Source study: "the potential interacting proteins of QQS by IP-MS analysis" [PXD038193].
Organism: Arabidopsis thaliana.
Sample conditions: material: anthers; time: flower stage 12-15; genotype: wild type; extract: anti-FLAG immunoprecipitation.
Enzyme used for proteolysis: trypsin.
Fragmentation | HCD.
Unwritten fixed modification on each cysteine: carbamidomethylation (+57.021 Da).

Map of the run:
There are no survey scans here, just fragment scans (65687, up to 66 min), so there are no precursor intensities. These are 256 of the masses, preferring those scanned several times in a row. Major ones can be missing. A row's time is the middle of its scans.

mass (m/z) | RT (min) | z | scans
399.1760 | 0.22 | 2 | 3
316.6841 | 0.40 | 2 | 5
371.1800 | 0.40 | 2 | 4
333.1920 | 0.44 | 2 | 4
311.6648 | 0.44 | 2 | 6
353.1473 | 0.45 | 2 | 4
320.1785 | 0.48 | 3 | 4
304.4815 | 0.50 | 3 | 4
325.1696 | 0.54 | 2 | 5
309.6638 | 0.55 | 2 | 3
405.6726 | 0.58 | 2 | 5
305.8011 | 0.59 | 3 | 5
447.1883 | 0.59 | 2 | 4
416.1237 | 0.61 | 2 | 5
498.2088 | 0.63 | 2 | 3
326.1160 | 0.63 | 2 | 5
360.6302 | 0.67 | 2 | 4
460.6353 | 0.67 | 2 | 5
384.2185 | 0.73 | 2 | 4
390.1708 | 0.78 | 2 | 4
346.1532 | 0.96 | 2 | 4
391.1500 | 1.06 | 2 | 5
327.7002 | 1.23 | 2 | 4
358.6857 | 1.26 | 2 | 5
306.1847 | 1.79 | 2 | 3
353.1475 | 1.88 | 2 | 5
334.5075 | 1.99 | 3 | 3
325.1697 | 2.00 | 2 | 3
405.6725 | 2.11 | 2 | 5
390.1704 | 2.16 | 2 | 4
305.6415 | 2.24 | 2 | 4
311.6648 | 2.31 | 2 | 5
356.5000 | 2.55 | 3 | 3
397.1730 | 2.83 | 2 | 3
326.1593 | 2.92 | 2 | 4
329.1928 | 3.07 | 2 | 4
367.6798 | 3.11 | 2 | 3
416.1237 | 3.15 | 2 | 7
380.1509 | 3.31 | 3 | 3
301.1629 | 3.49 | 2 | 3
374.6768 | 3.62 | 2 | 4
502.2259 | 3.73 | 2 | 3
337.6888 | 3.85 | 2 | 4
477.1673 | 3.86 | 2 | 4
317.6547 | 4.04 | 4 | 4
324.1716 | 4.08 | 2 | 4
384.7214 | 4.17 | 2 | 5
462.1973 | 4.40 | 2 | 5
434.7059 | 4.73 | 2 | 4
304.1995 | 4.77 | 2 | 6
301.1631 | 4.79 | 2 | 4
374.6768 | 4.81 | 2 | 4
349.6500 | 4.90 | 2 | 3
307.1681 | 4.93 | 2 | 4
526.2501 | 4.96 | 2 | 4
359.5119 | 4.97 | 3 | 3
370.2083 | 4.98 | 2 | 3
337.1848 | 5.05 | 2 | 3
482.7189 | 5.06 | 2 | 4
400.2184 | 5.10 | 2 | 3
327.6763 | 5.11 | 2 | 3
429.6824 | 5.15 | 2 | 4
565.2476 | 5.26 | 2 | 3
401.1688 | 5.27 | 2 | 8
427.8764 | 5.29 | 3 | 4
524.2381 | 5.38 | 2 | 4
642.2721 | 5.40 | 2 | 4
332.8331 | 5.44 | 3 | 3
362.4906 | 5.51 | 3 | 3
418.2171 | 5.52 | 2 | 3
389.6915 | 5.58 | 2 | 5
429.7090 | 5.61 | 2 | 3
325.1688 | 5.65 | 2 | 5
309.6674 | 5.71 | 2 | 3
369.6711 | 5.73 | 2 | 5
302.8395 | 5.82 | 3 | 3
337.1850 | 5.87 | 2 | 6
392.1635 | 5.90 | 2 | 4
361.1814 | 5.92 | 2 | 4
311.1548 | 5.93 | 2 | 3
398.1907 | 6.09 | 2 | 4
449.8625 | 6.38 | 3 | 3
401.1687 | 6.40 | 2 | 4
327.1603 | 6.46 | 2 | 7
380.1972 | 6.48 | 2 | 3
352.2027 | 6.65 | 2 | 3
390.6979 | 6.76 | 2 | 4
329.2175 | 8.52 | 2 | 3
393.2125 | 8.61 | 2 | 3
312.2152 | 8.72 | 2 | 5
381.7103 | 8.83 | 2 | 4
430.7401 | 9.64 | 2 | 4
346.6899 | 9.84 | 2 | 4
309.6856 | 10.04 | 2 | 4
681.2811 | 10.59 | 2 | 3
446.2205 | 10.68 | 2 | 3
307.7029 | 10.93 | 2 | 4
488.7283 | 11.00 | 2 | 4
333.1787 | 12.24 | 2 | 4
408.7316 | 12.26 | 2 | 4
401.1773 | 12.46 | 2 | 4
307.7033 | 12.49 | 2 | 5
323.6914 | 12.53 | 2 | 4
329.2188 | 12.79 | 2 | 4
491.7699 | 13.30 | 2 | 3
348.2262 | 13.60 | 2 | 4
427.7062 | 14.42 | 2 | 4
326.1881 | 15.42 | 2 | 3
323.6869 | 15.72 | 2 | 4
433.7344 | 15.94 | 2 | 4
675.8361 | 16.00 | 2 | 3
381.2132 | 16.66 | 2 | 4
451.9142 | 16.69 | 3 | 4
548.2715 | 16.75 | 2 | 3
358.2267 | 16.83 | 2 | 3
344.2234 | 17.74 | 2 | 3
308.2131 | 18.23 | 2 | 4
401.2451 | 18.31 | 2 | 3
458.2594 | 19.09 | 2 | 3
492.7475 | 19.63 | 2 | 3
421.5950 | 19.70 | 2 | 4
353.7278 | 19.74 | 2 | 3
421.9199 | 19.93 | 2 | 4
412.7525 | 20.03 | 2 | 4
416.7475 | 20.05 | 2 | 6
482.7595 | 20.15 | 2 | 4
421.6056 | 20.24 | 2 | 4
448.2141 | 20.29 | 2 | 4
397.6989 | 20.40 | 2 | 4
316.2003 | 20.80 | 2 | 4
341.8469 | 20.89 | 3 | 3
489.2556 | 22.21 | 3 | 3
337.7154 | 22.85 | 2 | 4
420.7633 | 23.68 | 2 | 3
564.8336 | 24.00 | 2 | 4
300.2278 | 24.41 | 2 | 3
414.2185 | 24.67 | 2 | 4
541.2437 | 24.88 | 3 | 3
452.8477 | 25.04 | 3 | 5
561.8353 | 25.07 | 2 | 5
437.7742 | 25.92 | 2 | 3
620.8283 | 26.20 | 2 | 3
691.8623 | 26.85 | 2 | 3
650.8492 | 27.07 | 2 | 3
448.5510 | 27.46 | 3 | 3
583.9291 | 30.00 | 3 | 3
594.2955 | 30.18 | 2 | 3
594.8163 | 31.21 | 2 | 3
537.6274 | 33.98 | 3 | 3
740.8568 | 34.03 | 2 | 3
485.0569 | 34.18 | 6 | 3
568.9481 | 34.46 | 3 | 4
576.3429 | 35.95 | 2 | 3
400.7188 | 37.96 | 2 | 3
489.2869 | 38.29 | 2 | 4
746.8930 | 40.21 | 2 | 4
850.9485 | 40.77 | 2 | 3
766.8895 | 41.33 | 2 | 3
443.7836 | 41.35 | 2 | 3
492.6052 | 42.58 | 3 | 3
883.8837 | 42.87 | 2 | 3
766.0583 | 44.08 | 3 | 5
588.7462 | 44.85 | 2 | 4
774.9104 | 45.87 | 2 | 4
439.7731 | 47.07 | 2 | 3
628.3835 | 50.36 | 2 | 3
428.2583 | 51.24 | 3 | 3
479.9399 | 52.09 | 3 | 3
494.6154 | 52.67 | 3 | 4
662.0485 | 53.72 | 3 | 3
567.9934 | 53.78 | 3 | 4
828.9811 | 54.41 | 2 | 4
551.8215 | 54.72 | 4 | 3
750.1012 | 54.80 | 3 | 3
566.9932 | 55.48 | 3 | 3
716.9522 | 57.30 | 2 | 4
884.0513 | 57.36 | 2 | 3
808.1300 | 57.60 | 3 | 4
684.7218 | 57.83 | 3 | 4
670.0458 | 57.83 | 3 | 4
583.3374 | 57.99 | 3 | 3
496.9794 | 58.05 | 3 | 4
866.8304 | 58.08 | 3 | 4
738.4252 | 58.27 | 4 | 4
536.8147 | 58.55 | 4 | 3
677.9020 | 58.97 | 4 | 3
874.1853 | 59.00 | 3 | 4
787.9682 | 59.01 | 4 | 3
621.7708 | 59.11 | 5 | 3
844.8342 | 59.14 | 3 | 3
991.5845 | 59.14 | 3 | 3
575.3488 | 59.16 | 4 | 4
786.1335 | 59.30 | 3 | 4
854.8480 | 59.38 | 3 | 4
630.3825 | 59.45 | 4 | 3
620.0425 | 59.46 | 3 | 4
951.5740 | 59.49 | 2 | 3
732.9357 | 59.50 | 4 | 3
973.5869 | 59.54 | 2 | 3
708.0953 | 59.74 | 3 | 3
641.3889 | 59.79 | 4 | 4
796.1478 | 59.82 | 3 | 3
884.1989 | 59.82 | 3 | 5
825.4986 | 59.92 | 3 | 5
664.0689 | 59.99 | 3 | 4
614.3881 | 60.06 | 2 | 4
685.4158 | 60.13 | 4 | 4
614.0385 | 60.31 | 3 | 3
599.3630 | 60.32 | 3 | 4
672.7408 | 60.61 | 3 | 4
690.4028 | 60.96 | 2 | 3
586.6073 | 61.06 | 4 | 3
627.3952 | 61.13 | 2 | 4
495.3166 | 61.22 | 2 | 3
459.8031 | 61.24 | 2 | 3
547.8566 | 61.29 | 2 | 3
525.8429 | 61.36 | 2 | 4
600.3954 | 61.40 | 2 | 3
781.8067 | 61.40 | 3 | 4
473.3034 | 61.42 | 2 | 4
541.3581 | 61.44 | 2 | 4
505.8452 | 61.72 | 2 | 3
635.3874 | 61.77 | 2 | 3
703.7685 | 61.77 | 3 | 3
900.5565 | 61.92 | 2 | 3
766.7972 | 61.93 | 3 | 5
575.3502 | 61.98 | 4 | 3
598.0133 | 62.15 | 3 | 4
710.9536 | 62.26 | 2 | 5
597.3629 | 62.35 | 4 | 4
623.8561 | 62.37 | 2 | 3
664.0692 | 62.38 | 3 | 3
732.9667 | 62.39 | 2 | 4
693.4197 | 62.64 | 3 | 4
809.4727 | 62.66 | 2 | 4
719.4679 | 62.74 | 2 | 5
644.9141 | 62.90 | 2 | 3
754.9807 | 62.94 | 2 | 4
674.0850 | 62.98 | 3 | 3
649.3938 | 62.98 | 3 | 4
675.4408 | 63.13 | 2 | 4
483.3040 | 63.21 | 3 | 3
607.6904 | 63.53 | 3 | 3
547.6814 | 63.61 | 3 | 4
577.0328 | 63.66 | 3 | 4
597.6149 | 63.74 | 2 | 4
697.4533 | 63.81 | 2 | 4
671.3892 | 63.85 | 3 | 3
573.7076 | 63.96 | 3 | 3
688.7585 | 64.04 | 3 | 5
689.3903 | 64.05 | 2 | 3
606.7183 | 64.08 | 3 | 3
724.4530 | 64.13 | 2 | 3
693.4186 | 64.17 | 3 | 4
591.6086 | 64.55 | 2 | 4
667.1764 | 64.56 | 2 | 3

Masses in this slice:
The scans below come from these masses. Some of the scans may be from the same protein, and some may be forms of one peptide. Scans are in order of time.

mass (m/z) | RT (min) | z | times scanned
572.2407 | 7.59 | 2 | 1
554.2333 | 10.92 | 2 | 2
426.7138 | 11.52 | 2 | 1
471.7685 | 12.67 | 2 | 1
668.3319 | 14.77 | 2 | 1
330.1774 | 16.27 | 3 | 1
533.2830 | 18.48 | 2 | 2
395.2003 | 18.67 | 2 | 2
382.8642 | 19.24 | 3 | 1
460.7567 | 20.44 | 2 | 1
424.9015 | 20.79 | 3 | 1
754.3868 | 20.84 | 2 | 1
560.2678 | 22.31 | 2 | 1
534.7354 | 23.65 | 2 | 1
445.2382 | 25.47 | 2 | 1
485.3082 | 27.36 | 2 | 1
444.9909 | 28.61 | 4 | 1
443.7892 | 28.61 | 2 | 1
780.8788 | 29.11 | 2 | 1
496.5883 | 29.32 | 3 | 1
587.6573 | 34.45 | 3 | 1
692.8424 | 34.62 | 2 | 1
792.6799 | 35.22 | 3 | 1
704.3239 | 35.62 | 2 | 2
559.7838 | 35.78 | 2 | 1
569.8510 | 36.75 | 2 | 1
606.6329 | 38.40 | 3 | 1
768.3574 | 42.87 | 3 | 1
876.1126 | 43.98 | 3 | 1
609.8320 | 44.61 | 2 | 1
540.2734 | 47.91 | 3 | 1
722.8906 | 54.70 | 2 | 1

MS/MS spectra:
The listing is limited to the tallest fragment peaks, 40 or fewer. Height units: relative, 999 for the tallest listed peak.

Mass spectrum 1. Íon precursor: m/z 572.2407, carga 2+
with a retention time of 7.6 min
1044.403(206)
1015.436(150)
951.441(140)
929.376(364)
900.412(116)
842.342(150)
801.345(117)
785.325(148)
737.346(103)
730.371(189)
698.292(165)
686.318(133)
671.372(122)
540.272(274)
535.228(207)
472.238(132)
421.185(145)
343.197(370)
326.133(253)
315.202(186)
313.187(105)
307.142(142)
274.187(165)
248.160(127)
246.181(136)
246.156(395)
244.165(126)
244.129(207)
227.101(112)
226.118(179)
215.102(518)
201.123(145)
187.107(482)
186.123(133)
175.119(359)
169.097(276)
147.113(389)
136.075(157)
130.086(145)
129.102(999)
First choice: VDSGSYNNCK (0.99)
Source protein: Basic blue protein (ARPN, Q8LG89)
Annotated peaks:
mz,ion
129.102,y1-H2O
215.102,b2
187.107,a2
147.113,y1
929.376,y8
535.228,y4
1044.403,y9
698.292,y5
136.075,imm Y
842.342,y7
785.325,y6
421.185,y3
130.086,y1-NH3
307.142,y2

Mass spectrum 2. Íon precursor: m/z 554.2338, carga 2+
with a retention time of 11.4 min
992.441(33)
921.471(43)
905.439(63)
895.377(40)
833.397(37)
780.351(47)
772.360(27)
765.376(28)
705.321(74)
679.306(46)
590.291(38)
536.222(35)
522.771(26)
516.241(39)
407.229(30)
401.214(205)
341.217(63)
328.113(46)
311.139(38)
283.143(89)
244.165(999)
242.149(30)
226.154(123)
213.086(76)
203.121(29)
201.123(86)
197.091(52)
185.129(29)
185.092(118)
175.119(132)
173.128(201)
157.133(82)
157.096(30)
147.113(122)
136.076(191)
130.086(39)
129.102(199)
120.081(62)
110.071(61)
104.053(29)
First choice: DPDTYDPER (0.99)
Source protein: Sterol 14-demethylase (CYP51G1, Q9SAA9)
Annotated peaks:
mz,ion
401.214,y3
136.076,imm Y
175.119,y1
185.092,a2
213.086,b2
780.351,y6
679.306,y5
328.113,b3
895.377,y7
516.241,y4

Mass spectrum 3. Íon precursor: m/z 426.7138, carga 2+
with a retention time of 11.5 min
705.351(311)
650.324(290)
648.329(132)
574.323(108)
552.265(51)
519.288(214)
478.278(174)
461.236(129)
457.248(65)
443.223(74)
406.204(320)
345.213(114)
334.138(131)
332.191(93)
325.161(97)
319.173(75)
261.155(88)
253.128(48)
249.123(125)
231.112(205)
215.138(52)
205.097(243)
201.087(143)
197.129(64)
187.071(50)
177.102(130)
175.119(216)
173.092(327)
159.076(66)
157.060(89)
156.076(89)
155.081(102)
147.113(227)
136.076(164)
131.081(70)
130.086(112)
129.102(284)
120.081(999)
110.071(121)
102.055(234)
First choice: FGEISGSR (0.98)
Source protein: ATP synthase protein YMF19 (YMF19, P93303)
Annotated peaks:
mz,ion
120.081,imm F
406.204,y4
705.351,y7
205.097,b2
102.055,imm E
175.119,y1
519.288,y5
648.329,y6
334.138,b3
177.102,a2
319.173,y3
159.076,int. GE-CO
187.071,int. GE

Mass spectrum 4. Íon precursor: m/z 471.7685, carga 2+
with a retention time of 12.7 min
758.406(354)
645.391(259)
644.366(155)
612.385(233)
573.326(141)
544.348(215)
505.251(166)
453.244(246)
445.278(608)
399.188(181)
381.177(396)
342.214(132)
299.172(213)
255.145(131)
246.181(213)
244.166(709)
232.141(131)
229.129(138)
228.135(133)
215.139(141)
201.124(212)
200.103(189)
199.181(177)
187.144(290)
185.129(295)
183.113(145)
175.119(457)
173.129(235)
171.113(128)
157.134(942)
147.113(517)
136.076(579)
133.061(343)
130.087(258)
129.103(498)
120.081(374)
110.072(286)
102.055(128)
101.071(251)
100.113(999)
First choice: ALNAVETPK (0.99)
Source protein: S5 DRBM domain-containing protein (At1g64880, A0A178WD24)
Annotated peaks:
mz,ion
157.134,a2
244.166,y2
147.113,y1
129.103,y1-H2O
758.406,y7
185.129,b2
130.087,y1-NH3
299.172,b3
644.366,y6
573.326,y5
102.055,imm E

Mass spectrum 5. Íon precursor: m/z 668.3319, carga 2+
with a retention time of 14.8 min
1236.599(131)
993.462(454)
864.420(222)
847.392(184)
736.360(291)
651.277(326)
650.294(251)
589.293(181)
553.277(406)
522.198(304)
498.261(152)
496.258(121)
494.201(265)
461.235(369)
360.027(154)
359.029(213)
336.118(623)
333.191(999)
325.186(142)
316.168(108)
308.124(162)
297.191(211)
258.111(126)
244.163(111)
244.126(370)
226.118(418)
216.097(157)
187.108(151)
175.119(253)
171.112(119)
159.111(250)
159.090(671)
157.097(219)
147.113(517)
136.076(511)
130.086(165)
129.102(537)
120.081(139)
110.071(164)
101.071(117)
First choice: VGSVEQFQGQEK (0.99)
Source protein: Probable RNA helicase SDE3 (SDE3, Q8GYD9)
Annotated peaks:
mz,ion
129.102,a2
147.113,y1
993.462,y8
226.118,b3-H2O
244.126,b3
461.235,y4
736.360,y6
864.420,y7
157.097,b2
847.392,y7-NH3
589.293,y5
130.086,y1-NH3
325.186,b4-H2O
120.081,imm F
101.071,imm Q

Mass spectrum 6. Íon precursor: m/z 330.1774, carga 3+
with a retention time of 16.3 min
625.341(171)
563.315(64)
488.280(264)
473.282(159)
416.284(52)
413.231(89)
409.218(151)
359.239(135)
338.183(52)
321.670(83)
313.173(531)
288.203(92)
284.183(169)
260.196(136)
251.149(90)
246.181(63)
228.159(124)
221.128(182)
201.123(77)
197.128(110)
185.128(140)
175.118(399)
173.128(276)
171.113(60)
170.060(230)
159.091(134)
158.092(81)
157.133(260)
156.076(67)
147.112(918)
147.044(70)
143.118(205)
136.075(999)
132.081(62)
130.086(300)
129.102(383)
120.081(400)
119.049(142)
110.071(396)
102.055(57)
First choice: YSLHEAIR (0.99)
Source protein: Vacuolar protein sorting-associated protein 41 homolog (VPS41, P93043)
Annotated peaks:
mz,ion
136.075,imm Y
313.173,y5²⁺
175.118,y1
110.071,imm H
488.280,y4
625.341,y5
359.239,y3
288.203,y2
413.231,y7²⁺
158.092,y1-NH3
102.055,imm E
338.183,int. SLH

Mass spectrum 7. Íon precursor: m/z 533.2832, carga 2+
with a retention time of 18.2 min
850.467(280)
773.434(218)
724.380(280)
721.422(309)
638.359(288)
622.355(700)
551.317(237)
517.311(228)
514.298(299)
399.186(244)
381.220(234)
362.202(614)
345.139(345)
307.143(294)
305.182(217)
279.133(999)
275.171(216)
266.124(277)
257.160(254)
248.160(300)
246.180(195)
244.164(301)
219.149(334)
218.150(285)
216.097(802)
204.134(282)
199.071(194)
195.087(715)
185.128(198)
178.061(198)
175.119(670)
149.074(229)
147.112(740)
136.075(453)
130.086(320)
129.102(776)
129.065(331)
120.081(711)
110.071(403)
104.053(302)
First choice: TNEVAGLYAK (0.99)
Source protein: GDSL esterase/lipase At5g45920 (At5g45920, Q6NMR9)
Annotated peaks:
mz,ion
216.097,b2
129.102,y1-H2O
147.112,y1
622.355,y6
136.075,imm Y
345.139,b3
130.086,y1-NH3
721.422,y7
218.150,y2
850.467,y8
551.317,y5
199.071,b2-NH3

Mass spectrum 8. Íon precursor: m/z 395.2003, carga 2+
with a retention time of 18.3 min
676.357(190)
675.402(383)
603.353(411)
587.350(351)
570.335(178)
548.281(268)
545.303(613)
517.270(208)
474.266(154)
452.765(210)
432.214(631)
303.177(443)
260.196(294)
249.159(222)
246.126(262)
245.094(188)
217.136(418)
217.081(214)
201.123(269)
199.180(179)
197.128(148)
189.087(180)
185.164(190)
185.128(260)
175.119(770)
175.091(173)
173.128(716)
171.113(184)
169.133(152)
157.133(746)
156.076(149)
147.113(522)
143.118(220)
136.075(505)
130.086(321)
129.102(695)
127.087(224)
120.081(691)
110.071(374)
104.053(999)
First choice: [+42.0106]-MAADALR (0.45)
Source protein: Elongation factor G, chloroplastic (CPEFG, Q9SI75), if the peptide is right
Annotated peaks:
mz,ion
104.053,imm M
175.119,y1
545.303,y5
245.094,b2
474.266,y4

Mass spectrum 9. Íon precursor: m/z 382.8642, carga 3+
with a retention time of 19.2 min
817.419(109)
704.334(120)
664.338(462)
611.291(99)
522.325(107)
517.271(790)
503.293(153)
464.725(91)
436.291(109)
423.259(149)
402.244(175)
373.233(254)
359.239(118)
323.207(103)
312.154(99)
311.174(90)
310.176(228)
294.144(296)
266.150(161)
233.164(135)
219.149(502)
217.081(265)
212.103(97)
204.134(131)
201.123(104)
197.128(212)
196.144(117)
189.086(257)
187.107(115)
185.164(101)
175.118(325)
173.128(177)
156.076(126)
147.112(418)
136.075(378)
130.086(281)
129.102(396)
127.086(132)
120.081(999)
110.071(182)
First choice: LSELDHTFGK (0.99)
Source protein: S5 DRBM domain-containing protein (At1g64880, A0A178WD24)
Annotated peaks:
mz,ion
120.081,imm F
147.112,y1
129.102,y1-H2O
130.086,y1-NH3
110.071,imm H
173.128,a2
204.134,y2
704.334,y6
187.107,y2-NH3
817.419,y7
201.123,b2
312.154,b3-H2O
464.725,y8-H2O²⁺

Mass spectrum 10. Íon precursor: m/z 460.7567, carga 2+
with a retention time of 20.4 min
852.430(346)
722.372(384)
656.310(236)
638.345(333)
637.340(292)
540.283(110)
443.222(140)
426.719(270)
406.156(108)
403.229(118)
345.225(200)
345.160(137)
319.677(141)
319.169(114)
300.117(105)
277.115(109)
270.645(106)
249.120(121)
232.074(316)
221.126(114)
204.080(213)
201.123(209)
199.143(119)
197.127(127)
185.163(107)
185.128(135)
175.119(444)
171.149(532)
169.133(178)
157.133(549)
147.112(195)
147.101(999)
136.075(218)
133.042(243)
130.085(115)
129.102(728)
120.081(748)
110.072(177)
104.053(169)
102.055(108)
First choice: VVFEEVAK (0.90)
Source protein: GDSL esterase/lipase At5g45920 (At5g45920, Q6NMR9)
Annotated peaks:
mz,ion
120.081,imm F
129.102,y1-H2O
171.149,a2
722.372,y6
201.123,y2-NH3
147.112,y1
199.143,b2
130.085,y1-NH3
102.055,imm E

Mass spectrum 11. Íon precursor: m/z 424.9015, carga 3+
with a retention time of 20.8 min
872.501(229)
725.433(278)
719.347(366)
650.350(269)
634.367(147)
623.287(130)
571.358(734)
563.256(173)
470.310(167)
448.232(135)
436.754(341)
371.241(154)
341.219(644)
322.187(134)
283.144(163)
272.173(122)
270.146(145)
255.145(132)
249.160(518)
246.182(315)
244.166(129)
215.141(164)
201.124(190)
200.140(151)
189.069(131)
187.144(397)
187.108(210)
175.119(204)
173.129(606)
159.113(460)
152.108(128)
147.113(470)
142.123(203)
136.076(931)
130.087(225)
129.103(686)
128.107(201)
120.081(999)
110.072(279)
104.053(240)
First choice: KGYDVHVIDVK (0.60)
Source protein: S5 DRBM domain-containing protein (At1g64880, A0A178WD24), if the peptide is right
Annotated peaks:
mz,ion
136.076,imm Y
129.103,y1-H2O
147.113,y1
246.182,y2
110.072,imm H
130.087,y1-NH3
448.232,b8-NH3²⁺

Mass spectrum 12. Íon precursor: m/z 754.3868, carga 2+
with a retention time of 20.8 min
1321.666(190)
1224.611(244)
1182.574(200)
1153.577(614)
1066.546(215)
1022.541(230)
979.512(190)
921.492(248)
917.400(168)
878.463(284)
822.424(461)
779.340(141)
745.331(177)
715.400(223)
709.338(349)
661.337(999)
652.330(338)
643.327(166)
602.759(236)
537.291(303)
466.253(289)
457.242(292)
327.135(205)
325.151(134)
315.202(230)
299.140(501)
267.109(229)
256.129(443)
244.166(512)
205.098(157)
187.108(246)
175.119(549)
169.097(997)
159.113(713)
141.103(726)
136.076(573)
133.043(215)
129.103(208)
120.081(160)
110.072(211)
First choice: SVPASSTYTAVEAPK (0.99)
Source protein: NADH dehydrogenase [ubiquinone] iron-sulfur protein 2 (NAD7, P93306)
Annotated peaks:
mz,ion
661.337,y13²⁺
169.097,b2-H2O
159.113,a2
1153.577,y11
136.076,imm Y
244.166,y2
256.129,int. PAS
652.330,y13-H2O²⁺
878.463,y8
187.108,b2
1224.611,y12
315.202,y3
715.400,y7
1066.546,y10
129.103,y1-H2O
979.512,y9
1321.666,y13

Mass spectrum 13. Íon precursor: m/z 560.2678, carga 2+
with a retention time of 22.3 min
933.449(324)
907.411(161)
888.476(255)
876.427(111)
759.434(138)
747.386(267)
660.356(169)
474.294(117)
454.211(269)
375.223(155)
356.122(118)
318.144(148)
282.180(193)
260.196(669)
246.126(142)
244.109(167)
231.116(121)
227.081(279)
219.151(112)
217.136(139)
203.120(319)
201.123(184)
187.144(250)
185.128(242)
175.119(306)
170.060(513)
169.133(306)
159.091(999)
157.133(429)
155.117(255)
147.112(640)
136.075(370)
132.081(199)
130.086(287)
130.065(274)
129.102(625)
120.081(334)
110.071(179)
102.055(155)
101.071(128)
First choice: WGESGEVDIK (0.85); or WGESGEVDLK (0.10)
Source protein: Sterol 14-demethylase (CYP51G1, Q9SAA9)
Annotated peaks (top candidate):
mz,ion
159.091,imm W
260.196,y2
147.112,y1
129.102,y1-H2O
933.449,y9
130.086,y1-NH3
747.386,y7
660.356,y6
244.109,b2
102.055,imm E
375.223,y3
474.294,y4
876.427,y8

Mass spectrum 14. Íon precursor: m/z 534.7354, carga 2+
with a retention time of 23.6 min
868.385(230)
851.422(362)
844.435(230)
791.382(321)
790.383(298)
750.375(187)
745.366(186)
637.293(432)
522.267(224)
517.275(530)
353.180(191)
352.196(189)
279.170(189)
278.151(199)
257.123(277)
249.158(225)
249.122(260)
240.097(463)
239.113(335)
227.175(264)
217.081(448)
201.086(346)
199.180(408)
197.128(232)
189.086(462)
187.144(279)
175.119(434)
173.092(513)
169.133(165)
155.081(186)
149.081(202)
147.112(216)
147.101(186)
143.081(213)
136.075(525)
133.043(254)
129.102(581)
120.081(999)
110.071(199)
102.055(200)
First choice: AEFNVDDMK (0.90)
Source protein: Putative peroxisomal acyl-coenzyme A oxidase 1.2 (ACX1.2, Q9ZQP2)
Annotated peaks:
mz,ion
120.081,imm F
129.102,y1-H2O
173.092,a2
201.086,b2
868.385,y7
147.112,y1
102.055,imm E
278.151,y2

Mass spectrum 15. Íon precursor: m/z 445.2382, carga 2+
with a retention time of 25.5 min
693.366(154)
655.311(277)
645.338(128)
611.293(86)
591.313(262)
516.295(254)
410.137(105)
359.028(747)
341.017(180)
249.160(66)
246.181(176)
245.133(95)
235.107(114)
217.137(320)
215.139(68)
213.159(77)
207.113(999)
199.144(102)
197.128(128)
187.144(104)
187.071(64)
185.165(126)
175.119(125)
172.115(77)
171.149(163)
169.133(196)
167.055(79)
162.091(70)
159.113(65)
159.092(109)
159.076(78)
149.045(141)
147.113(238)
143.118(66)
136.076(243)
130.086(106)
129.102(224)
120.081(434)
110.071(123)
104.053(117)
First choice: MLEPIMR (0.90)
Source protein: Elongation factor G, chloroplastic (CPEFG, Q9SI75)
Annotated peaks:
mz,ion
217.137,a2
516.295,y4
645.338,y5
175.119,y1
104.053,imm M
245.133,b2

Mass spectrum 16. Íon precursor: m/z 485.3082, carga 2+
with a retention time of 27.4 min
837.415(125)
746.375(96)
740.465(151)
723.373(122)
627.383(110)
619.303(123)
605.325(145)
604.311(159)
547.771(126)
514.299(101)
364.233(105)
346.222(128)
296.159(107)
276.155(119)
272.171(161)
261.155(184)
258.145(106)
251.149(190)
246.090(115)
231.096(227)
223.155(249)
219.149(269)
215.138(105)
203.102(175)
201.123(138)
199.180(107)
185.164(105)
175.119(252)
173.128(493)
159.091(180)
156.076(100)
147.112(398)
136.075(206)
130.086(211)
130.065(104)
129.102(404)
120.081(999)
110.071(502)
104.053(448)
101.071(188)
First choice: QALAVIINK (0.90)
Source protein: Vacuolar protein sorting-associated protein 41 homolog (VPS41, P93043)
Annotated peaks:
mz,ion
129.102,y1-H2O
147.112,y1
130.086,y1-NH3
101.071,a1
261.155,y2
296.159,b3-NH3

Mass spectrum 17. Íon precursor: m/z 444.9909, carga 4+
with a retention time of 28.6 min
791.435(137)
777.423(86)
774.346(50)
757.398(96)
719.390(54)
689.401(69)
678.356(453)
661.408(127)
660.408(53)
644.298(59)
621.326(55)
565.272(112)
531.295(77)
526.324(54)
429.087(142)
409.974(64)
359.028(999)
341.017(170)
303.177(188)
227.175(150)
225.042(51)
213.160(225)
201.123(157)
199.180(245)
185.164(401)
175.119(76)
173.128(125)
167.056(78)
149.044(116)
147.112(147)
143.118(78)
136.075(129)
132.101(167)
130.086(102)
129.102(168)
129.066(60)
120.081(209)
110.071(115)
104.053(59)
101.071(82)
First choice: NDIM[+15.9949]LIHVVHGQGSIK (0.60)
Source protein: ATP synthase protein YMF19 (YMF19, P93303), if the peptide is right
Annotated peaks:
mz,ion
678.356,b12-H2O²⁺
129.102,y1-H2O
147.112,y1
110.071,imm H
130.086,y1-NH3
101.071,imm Q
531.295,y10²⁺
104.053,imm M

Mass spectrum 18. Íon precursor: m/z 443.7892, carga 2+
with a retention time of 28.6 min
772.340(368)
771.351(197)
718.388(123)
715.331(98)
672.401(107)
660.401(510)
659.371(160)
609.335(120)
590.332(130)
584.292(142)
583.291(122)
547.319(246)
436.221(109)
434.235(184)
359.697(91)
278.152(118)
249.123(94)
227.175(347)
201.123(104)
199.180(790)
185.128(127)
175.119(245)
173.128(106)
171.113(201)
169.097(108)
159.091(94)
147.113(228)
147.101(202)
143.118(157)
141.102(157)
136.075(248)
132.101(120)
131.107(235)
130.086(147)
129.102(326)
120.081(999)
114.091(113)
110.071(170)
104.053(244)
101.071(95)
First choice: LIILTASR (0.95)
Source protein: Sterol 14-demethylase (CYP51G1, Q9SAA9)
Annotated peaks:
mz,ion
199.180,a2
660.401,y6
227.175,b2
547.319,y5
175.119,y1
434.235,y4

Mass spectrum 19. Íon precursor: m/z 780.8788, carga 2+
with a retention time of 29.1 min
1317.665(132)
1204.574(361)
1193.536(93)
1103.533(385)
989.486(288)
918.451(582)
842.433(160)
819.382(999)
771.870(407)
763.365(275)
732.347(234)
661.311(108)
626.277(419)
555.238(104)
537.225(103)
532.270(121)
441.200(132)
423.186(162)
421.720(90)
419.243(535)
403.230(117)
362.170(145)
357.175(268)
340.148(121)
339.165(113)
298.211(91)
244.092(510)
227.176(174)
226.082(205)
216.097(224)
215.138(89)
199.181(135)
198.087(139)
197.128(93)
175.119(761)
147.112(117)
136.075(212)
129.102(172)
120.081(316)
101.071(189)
First choice: QDLTNAVSAEELDR (0.99)
Source protein: GTP-binding protein-like (Q8LE31)
Annotated peaks:
mz,ion
819.382,y7
175.119,y1
918.451,y8
244.092,b2
626.277,b6-NH3
771.870,precursor-H2O²⁺
1103.533,y10
1204.574,y11
989.486,y9
357.175,b3
732.347,y6
216.097,a2
226.082,b2-H2O
101.071,a1
1317.665,y12
441.200,b4-NH3
340.148,b3-NH3
532.270,y4
403.230,y3
339.165,b3-H2O
661.311,y5
555.238,b5-NH3
197.128,int. LT-H2O
215.138,int. LT

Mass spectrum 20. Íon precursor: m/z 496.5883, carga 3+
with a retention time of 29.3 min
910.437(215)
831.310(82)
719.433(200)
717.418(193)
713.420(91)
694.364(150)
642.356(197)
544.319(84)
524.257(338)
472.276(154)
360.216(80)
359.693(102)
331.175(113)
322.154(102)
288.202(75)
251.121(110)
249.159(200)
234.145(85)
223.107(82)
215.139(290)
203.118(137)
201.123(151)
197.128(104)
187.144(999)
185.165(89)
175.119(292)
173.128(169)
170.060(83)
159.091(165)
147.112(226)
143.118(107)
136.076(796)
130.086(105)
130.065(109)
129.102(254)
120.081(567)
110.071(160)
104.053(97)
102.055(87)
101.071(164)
First choice: TIYSISEGLPHDR (0.90)
Source protein: GTP-binding protein-like (Q8LE31)
Annotated peaks:
mz,ion
187.144,a2
136.076,imm Y
524.257,y4
175.119,y1
215.139,b2
910.437,y8
173.128,int. SI-CO
110.071,imm H
201.123,int. SI
694.364,y6
197.128,b2-H2O
102.055,imm E

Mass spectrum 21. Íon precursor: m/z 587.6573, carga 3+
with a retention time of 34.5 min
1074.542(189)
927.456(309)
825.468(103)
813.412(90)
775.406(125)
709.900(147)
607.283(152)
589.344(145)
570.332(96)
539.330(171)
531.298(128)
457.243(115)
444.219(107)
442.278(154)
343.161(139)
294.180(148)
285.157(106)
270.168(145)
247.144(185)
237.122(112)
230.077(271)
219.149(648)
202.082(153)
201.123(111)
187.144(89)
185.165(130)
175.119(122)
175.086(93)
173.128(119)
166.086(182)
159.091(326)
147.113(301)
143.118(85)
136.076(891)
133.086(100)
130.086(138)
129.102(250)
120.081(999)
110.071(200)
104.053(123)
First choice: NDIMLIHVVHGQGSIK (0.90)
Source protein: ATP synthase protein YMF19 (YMF19, P93303)
Annotated peaks:
mz,ion
147.113,y1
230.077,b2
129.102,y1-H2O
110.071,imm H
202.082,a2
709.900,y13²⁺
343.161,b3
130.086,y1-NH3
531.298,y10²⁺
104.053,imm M
Probable co-eluting peptide: VFNQDLYFK [z=2] - b2 247.144, y2 294.180, y3 457.243, y4 570.332, y6 813.412, y7 927.456

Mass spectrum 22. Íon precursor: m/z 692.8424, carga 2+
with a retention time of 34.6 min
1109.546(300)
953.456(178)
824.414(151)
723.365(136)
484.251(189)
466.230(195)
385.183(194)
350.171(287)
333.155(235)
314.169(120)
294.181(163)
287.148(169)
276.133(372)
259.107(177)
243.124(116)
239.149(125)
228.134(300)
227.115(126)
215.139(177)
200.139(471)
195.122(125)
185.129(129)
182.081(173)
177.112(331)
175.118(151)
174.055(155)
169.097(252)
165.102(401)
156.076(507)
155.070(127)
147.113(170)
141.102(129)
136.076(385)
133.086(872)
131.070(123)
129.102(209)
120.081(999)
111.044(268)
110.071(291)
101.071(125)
First choice: FQGVETGSLGDFK (0.99)
Source protein: Mitochondrial glycoprotein family protein (At2g41600, A0A1P8AZU6)
Annotated peaks:
mz,ion
120.081,imm F
276.133,b2
1109.546,y11
333.155,b3
129.102,y1-H2O
466.230,y4
953.456,y9
259.107,b2-NH3
147.113,y1
294.181,y2
824.414,y8
723.365,y7
101.071,imm Q

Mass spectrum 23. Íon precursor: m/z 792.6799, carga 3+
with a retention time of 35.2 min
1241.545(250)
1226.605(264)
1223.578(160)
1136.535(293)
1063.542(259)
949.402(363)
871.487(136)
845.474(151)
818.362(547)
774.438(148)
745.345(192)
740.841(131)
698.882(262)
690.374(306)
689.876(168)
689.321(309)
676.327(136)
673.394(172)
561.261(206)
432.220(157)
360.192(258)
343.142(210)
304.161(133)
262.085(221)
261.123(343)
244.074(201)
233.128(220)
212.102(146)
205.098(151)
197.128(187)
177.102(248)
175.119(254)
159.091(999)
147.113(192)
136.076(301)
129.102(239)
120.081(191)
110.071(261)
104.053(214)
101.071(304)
First choice: IGEVHEGTATMDWMEQEQER (0.90)
Source protein: Elongation factor G, chloroplastic (CPEFG, Q9SI75)
Annotated peaks:
mz,ion
159.091,imm W
818.362,y6
949.402,y7
689.321,y5
101.071,imm Q
110.071,imm H
175.119,y1
1241.545,b12
104.053,imm M
561.261,y4
432.220,y3
304.161,y2

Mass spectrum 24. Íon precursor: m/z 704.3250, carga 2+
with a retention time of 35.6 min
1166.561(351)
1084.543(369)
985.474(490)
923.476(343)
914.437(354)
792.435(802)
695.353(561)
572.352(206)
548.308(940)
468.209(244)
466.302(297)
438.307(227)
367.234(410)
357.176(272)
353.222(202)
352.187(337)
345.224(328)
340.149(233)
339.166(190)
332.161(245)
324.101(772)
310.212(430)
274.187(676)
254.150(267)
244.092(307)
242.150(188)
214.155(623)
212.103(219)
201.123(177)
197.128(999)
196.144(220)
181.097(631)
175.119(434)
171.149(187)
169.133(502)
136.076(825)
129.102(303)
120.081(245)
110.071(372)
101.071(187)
First choice: YCVAGTGYFDVR (0.90)
Source protein: Acireductone dioxygenase 2 (ARD2, Q8GXE2)
Annotated peaks:
mz,ion
136.076,imm Y
324.101,b2
274.187,y2
985.474,y9
175.119,y1
1084.543,y10
914.437,y8
120.081,imm F
Probable co-eluting peptide: QLDQMGYNIGIR [z=2] - b2 242.150, y3 345.224, b3 357.176, y5 572.352, y7 792.435, y8 923.476, y10 1166.561

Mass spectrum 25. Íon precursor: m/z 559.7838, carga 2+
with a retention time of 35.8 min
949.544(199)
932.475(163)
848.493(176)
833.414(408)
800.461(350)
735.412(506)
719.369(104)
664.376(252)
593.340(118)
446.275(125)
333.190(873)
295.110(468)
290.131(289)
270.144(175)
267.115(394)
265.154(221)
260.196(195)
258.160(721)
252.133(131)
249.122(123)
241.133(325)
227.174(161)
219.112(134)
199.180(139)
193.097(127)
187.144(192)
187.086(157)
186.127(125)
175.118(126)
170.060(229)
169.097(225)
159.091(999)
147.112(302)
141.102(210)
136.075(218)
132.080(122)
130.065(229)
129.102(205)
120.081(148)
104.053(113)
First choice: WVNGTWDLK (0.98)
Source protein: Light-harvesting complex-like protein 3 isotype 2, chloroplastic (LIL3.2, Q6NKS4)
Annotated peaks:
mz,ion
159.091,imm W
258.160,a2
833.414,y7
147.112,y1
129.102,y1-H2O
260.196,y2
932.475,y8
719.369,y6

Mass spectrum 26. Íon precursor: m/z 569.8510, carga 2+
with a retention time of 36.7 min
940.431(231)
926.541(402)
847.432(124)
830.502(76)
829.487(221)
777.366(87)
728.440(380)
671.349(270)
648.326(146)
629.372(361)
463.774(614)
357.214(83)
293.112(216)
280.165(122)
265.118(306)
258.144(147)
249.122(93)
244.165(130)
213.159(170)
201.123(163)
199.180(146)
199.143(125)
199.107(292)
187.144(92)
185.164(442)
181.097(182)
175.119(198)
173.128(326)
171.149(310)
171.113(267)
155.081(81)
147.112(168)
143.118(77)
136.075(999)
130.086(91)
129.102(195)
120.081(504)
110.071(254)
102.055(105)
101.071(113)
First choice: IVPTVGLNIGR (0.99)
Source protein: GTP-binding protein-like (Q8LE31)
Annotated peaks:
mz,ion
463.774,y9²⁺
185.164,a2
926.541,y9
728.440,y7
629.372,y6
829.487,y8
175.119,y1
213.159,b2
258.144,int. TVG

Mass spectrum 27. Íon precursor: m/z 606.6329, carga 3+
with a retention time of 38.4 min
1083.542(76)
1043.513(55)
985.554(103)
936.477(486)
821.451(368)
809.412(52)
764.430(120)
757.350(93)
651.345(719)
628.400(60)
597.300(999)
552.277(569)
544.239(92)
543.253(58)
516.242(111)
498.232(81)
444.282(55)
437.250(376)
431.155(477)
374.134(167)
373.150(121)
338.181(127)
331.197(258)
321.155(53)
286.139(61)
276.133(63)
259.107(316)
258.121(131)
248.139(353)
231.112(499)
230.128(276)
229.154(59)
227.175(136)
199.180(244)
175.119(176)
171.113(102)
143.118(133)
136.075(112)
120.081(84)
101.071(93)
First choice: DTGNSKGIAYLEFSEGK via the M+2 peak (0.45); or ISEEADSNSGLVRMPGR (0.10)
Source protein: Nucleolin 1 (NUCL1, Q9FVQ1), if the peptide is right
Annotated peaks (top candidate):
mz,ion
552.277,b11-NH3²⁺
136.075,imm Y
120.081,imm F
1043.513,y9
809.412,y7

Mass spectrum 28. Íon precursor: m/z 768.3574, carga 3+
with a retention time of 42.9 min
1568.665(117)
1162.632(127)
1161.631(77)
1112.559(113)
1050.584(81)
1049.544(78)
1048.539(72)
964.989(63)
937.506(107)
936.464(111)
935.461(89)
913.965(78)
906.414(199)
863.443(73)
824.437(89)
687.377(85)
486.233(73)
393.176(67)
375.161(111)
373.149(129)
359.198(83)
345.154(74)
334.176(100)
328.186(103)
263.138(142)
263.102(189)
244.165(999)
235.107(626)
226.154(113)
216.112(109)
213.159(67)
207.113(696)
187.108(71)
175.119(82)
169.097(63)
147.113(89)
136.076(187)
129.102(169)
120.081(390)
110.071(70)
First choice: SFVSAPSSTYGDHFFSQVDPK (0.90)
Source protein: Mitochondrial glycoprotein family protein (At2g41600, A0A1P8AZU6)
Annotated peaks:
mz,ion
244.165,y2
207.113,a2
235.107,b2
120.081,imm F
906.414,y16²⁺
136.076,imm Y
129.102,y1-H2O
226.154,y2-H2O
334.176,b3
147.113,y1
187.108,int. VS
110.071,imm H
169.097,int. AP

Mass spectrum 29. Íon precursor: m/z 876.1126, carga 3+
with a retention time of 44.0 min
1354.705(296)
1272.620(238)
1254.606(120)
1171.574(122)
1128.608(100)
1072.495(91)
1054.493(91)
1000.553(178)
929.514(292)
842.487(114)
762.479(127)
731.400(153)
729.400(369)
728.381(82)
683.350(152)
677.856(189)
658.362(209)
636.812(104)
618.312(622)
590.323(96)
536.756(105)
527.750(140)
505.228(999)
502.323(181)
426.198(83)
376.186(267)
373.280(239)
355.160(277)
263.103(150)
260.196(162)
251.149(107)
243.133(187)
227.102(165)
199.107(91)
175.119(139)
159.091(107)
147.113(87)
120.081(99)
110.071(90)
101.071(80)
First choice: HLGDFLSTNSVTPEQASLANQQLR (0.99)
Source protein: Putative peroxisomal acyl-coenzyme A oxidase 1.2 (ACX1.2, Q9ZQP2)
Annotated peaks:
mz,ion
729.400,y6
1354.705,y12
929.514,y8
355.160,int. PEQ
376.186,int. DFL
1272.620,b12
658.362,y5
677.856,y12²⁺
1000.553,y9
227.102,int. PE
683.350,b6
263.103,int. DF
527.750,b10-H2O²⁺
175.119,y1
1171.574,b11
1254.606,b12-H2O
842.487,y7
251.149,b2
536.756,b10²⁺
636.812,b12²⁺
1128.608,y10
120.081,imm F
199.107,int. TP
1054.493,b10-H2O
1072.495,b10
110.071,imm H
426.198,int. PEQA
728.381,y13²⁺
101.071,imm Q

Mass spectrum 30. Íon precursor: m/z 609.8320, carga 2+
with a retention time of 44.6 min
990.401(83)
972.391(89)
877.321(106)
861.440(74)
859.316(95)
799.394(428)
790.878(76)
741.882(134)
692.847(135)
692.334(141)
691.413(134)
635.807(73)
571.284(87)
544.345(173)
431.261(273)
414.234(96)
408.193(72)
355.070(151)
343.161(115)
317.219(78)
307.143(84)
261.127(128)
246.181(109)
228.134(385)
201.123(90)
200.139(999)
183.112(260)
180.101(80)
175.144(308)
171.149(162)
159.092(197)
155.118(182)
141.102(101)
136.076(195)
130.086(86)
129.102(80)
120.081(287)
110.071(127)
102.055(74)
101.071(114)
First choice: TSGGLMQLNLGK (0.85)
Annotated peaks:
mz,ion
431.261,y4
544.345,y5
101.071,imm Q
414.234,y4-NH3
130.086,y1-NH3
129.102,y1-H2O
317.219,y3

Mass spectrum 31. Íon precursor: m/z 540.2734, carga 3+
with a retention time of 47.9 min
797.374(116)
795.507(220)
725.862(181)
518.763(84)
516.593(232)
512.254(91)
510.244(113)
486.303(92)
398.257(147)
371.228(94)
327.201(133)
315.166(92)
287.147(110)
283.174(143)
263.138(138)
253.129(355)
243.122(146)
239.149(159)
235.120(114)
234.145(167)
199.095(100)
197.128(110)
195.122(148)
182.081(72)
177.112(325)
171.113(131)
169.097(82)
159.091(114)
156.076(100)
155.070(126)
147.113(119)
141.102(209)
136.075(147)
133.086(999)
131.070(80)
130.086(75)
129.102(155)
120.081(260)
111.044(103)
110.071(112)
First choice: APGFAHLQGLDFMSK (0.90)
Source protein: NADH dehydrogenase [ubiquinone] iron-sulfur protein 2 (NAD7, P93306)
Annotated peaks:
mz,ion
120.081,imm F
516.593,y14³⁺
141.102,a2
725.862,y13²⁺
234.145,y2
129.102,y1-H2O
147.113,y1
510.244,int. PGFAH
110.071,imm H
512.254,y4
169.097,b2
130.086,y1-NH3

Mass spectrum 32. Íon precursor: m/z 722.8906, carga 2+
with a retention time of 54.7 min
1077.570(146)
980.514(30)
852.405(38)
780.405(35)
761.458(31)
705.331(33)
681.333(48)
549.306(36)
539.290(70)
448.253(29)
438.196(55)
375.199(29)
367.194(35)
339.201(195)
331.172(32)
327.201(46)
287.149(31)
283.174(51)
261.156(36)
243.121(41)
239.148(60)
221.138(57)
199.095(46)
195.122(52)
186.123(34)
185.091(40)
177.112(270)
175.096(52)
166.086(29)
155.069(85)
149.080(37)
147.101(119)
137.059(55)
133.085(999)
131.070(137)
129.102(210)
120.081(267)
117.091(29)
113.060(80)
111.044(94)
First choice: no peptide assigned

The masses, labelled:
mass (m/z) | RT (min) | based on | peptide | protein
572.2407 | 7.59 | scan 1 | VDSGSYNNCK | ARPN
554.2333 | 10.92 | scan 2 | DPDTYDPER | CYP51G1
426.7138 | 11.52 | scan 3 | FGEISGSR | YMF19
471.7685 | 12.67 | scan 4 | ALNAVETPK | S5 DRBM domain-containing protein (A0A178WD24)
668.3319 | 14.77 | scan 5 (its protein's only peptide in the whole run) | VGSVEQFQGQEK | SDE3 (rests on one peptide)
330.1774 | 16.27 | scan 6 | YSLHEAIR | VPS41
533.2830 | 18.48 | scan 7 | TNEVAGLYAK | At5g45920
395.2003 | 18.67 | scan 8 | [+42.0106]-MAADALR (only a guess) | CPEFG, if the peptide is right
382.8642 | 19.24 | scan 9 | LSELDHTFGK | S5 DRBM domain-containing protein (A0A178WD24)
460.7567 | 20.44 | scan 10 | VVFEEVAK | At5g45920
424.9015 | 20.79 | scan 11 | KGYDVHVIDVK (uncertain) | S5 DRBM domain-containing protein (A0A178WD24), if the peptide is right
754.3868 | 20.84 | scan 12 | SVPASSTYTAVEAPK | NAD7
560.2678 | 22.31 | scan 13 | WGESGEVDIK | CYP51G1
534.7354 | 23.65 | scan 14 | AEFNVDDMK | ACX1.2
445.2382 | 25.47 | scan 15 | MLEPIMR | CPEFG
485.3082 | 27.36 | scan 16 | QALAVIINK | VPS41
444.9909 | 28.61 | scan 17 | NDIM[+15.9949]LIHVVHGQGSIK (uncertain) | YMF19, if the peptide is right
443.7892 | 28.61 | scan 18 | LIILTASR | CYP51G1
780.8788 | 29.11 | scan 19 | QDLTNAVSAEELDR | GTP-binding protein-like (Q8LE31)
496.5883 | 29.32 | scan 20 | TIYSISEGLPHDR | GTP-binding protein-like (Q8LE31)
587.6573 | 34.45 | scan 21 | NDIMLIHVVHGQGSIK | YMF19
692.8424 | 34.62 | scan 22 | FQGVETGSLGDFK | Mitochondrial glycoprotein family protein (A0A1P8AZU6)
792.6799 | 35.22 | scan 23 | IGEVHEGTATMDWMEQEQER | CPEFG
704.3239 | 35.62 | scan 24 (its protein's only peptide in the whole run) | YCVAGTGYFDVR | ARD2 (rests on one peptide)
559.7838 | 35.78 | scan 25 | WVNGTWDLK | LIL3.2
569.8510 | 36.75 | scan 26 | IVPTVGLNIGR | GTP-binding protein-like (Q8LE31)
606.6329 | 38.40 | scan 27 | DTGNSKGIAYLEFSEGK via the M+2 peak (only a guess) | NUCL1, if the peptide is right
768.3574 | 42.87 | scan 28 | SFVSAPSSTYGDHFFSQVDPK | Mitochondrial glycoprotein family protein (A0A1P8AZU6)
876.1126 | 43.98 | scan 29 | HLGDFLSTNSVTPEQASLANQQLR | ACX1.2
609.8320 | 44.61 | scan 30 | TSGGLMQLNLGK | -
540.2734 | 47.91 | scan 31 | APGFAHLQGLDFMSK | NAD7
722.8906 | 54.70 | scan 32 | unassigned | -

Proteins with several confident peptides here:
- Scans 2, 13 and 18: 3 peptides of Sterol 14-demethylase (CYP51G1, Q9SAA9). These scans cover residues 164-173, 179-186 and 399-407 of its 488 residues.
- Scans 3 and 21: 2 peptides of ATP synthase protein YMF19 (YMF19, P93303). These scans cover residues 107-114 and 143-158 of its 158 residues. Scan 17 may belong here too.
- Scans 4 and 9: 2 peptides of S5 DRBM domain-containing protein (At1g64880, A0A178WD24). These scans cover residues 317-326 and 491-499 of its 515 residues. Scan 11 may belong here too.
- Scans 6 and 16: 2 peptides of Vacuolar protein sorting-associated protein 41 homolog (VPS41, P93043). These scans cover residues 588-595 and 725-733 of its 980 residues.
- Scans 7 and 10: 2 peptides of GDSL esterase/lipase At5g45920 (At5g45920, Q6NMR9). These scans cover residues 147-156 and 200-207 of its 241 residues.
- Scans 12 and 31: 2 peptides of NADH dehydrogenase [ubiquinone] iron-sulfur protein 2 (NAD7, P93306). These scans cover residues 321-335 and 357-371 of its 394 residues.
- Scans 14 and 29: 2 peptides of Putative peroxisomal acyl-coenzyme A oxidase 1.2 (ACX1.2, Q9ZQP2). These scans cover residues 14-22 and 567-590 of its 664 residues.
- Scans 15 and 23: 2 peptides of Elongation factor G, chloroplastic (CPEFG, Q9SI75). These scans cover residues 126-145 and 687-693 of its 783 residues. Scan 8 may belong here too.
- Scans 19, 20 and 26: 3 peptides of GTP-binding protein-like (Q8LE31). These scans cover residues 39-62 and 135-148 of its 205 residues.
- Scans 22 and 28: 2 peptides of Mitochondrial glycoprotein family protein (At2g41600, A0A1P8AZU6). These scans cover residues 60-72 and 159-179 of its 230 residues.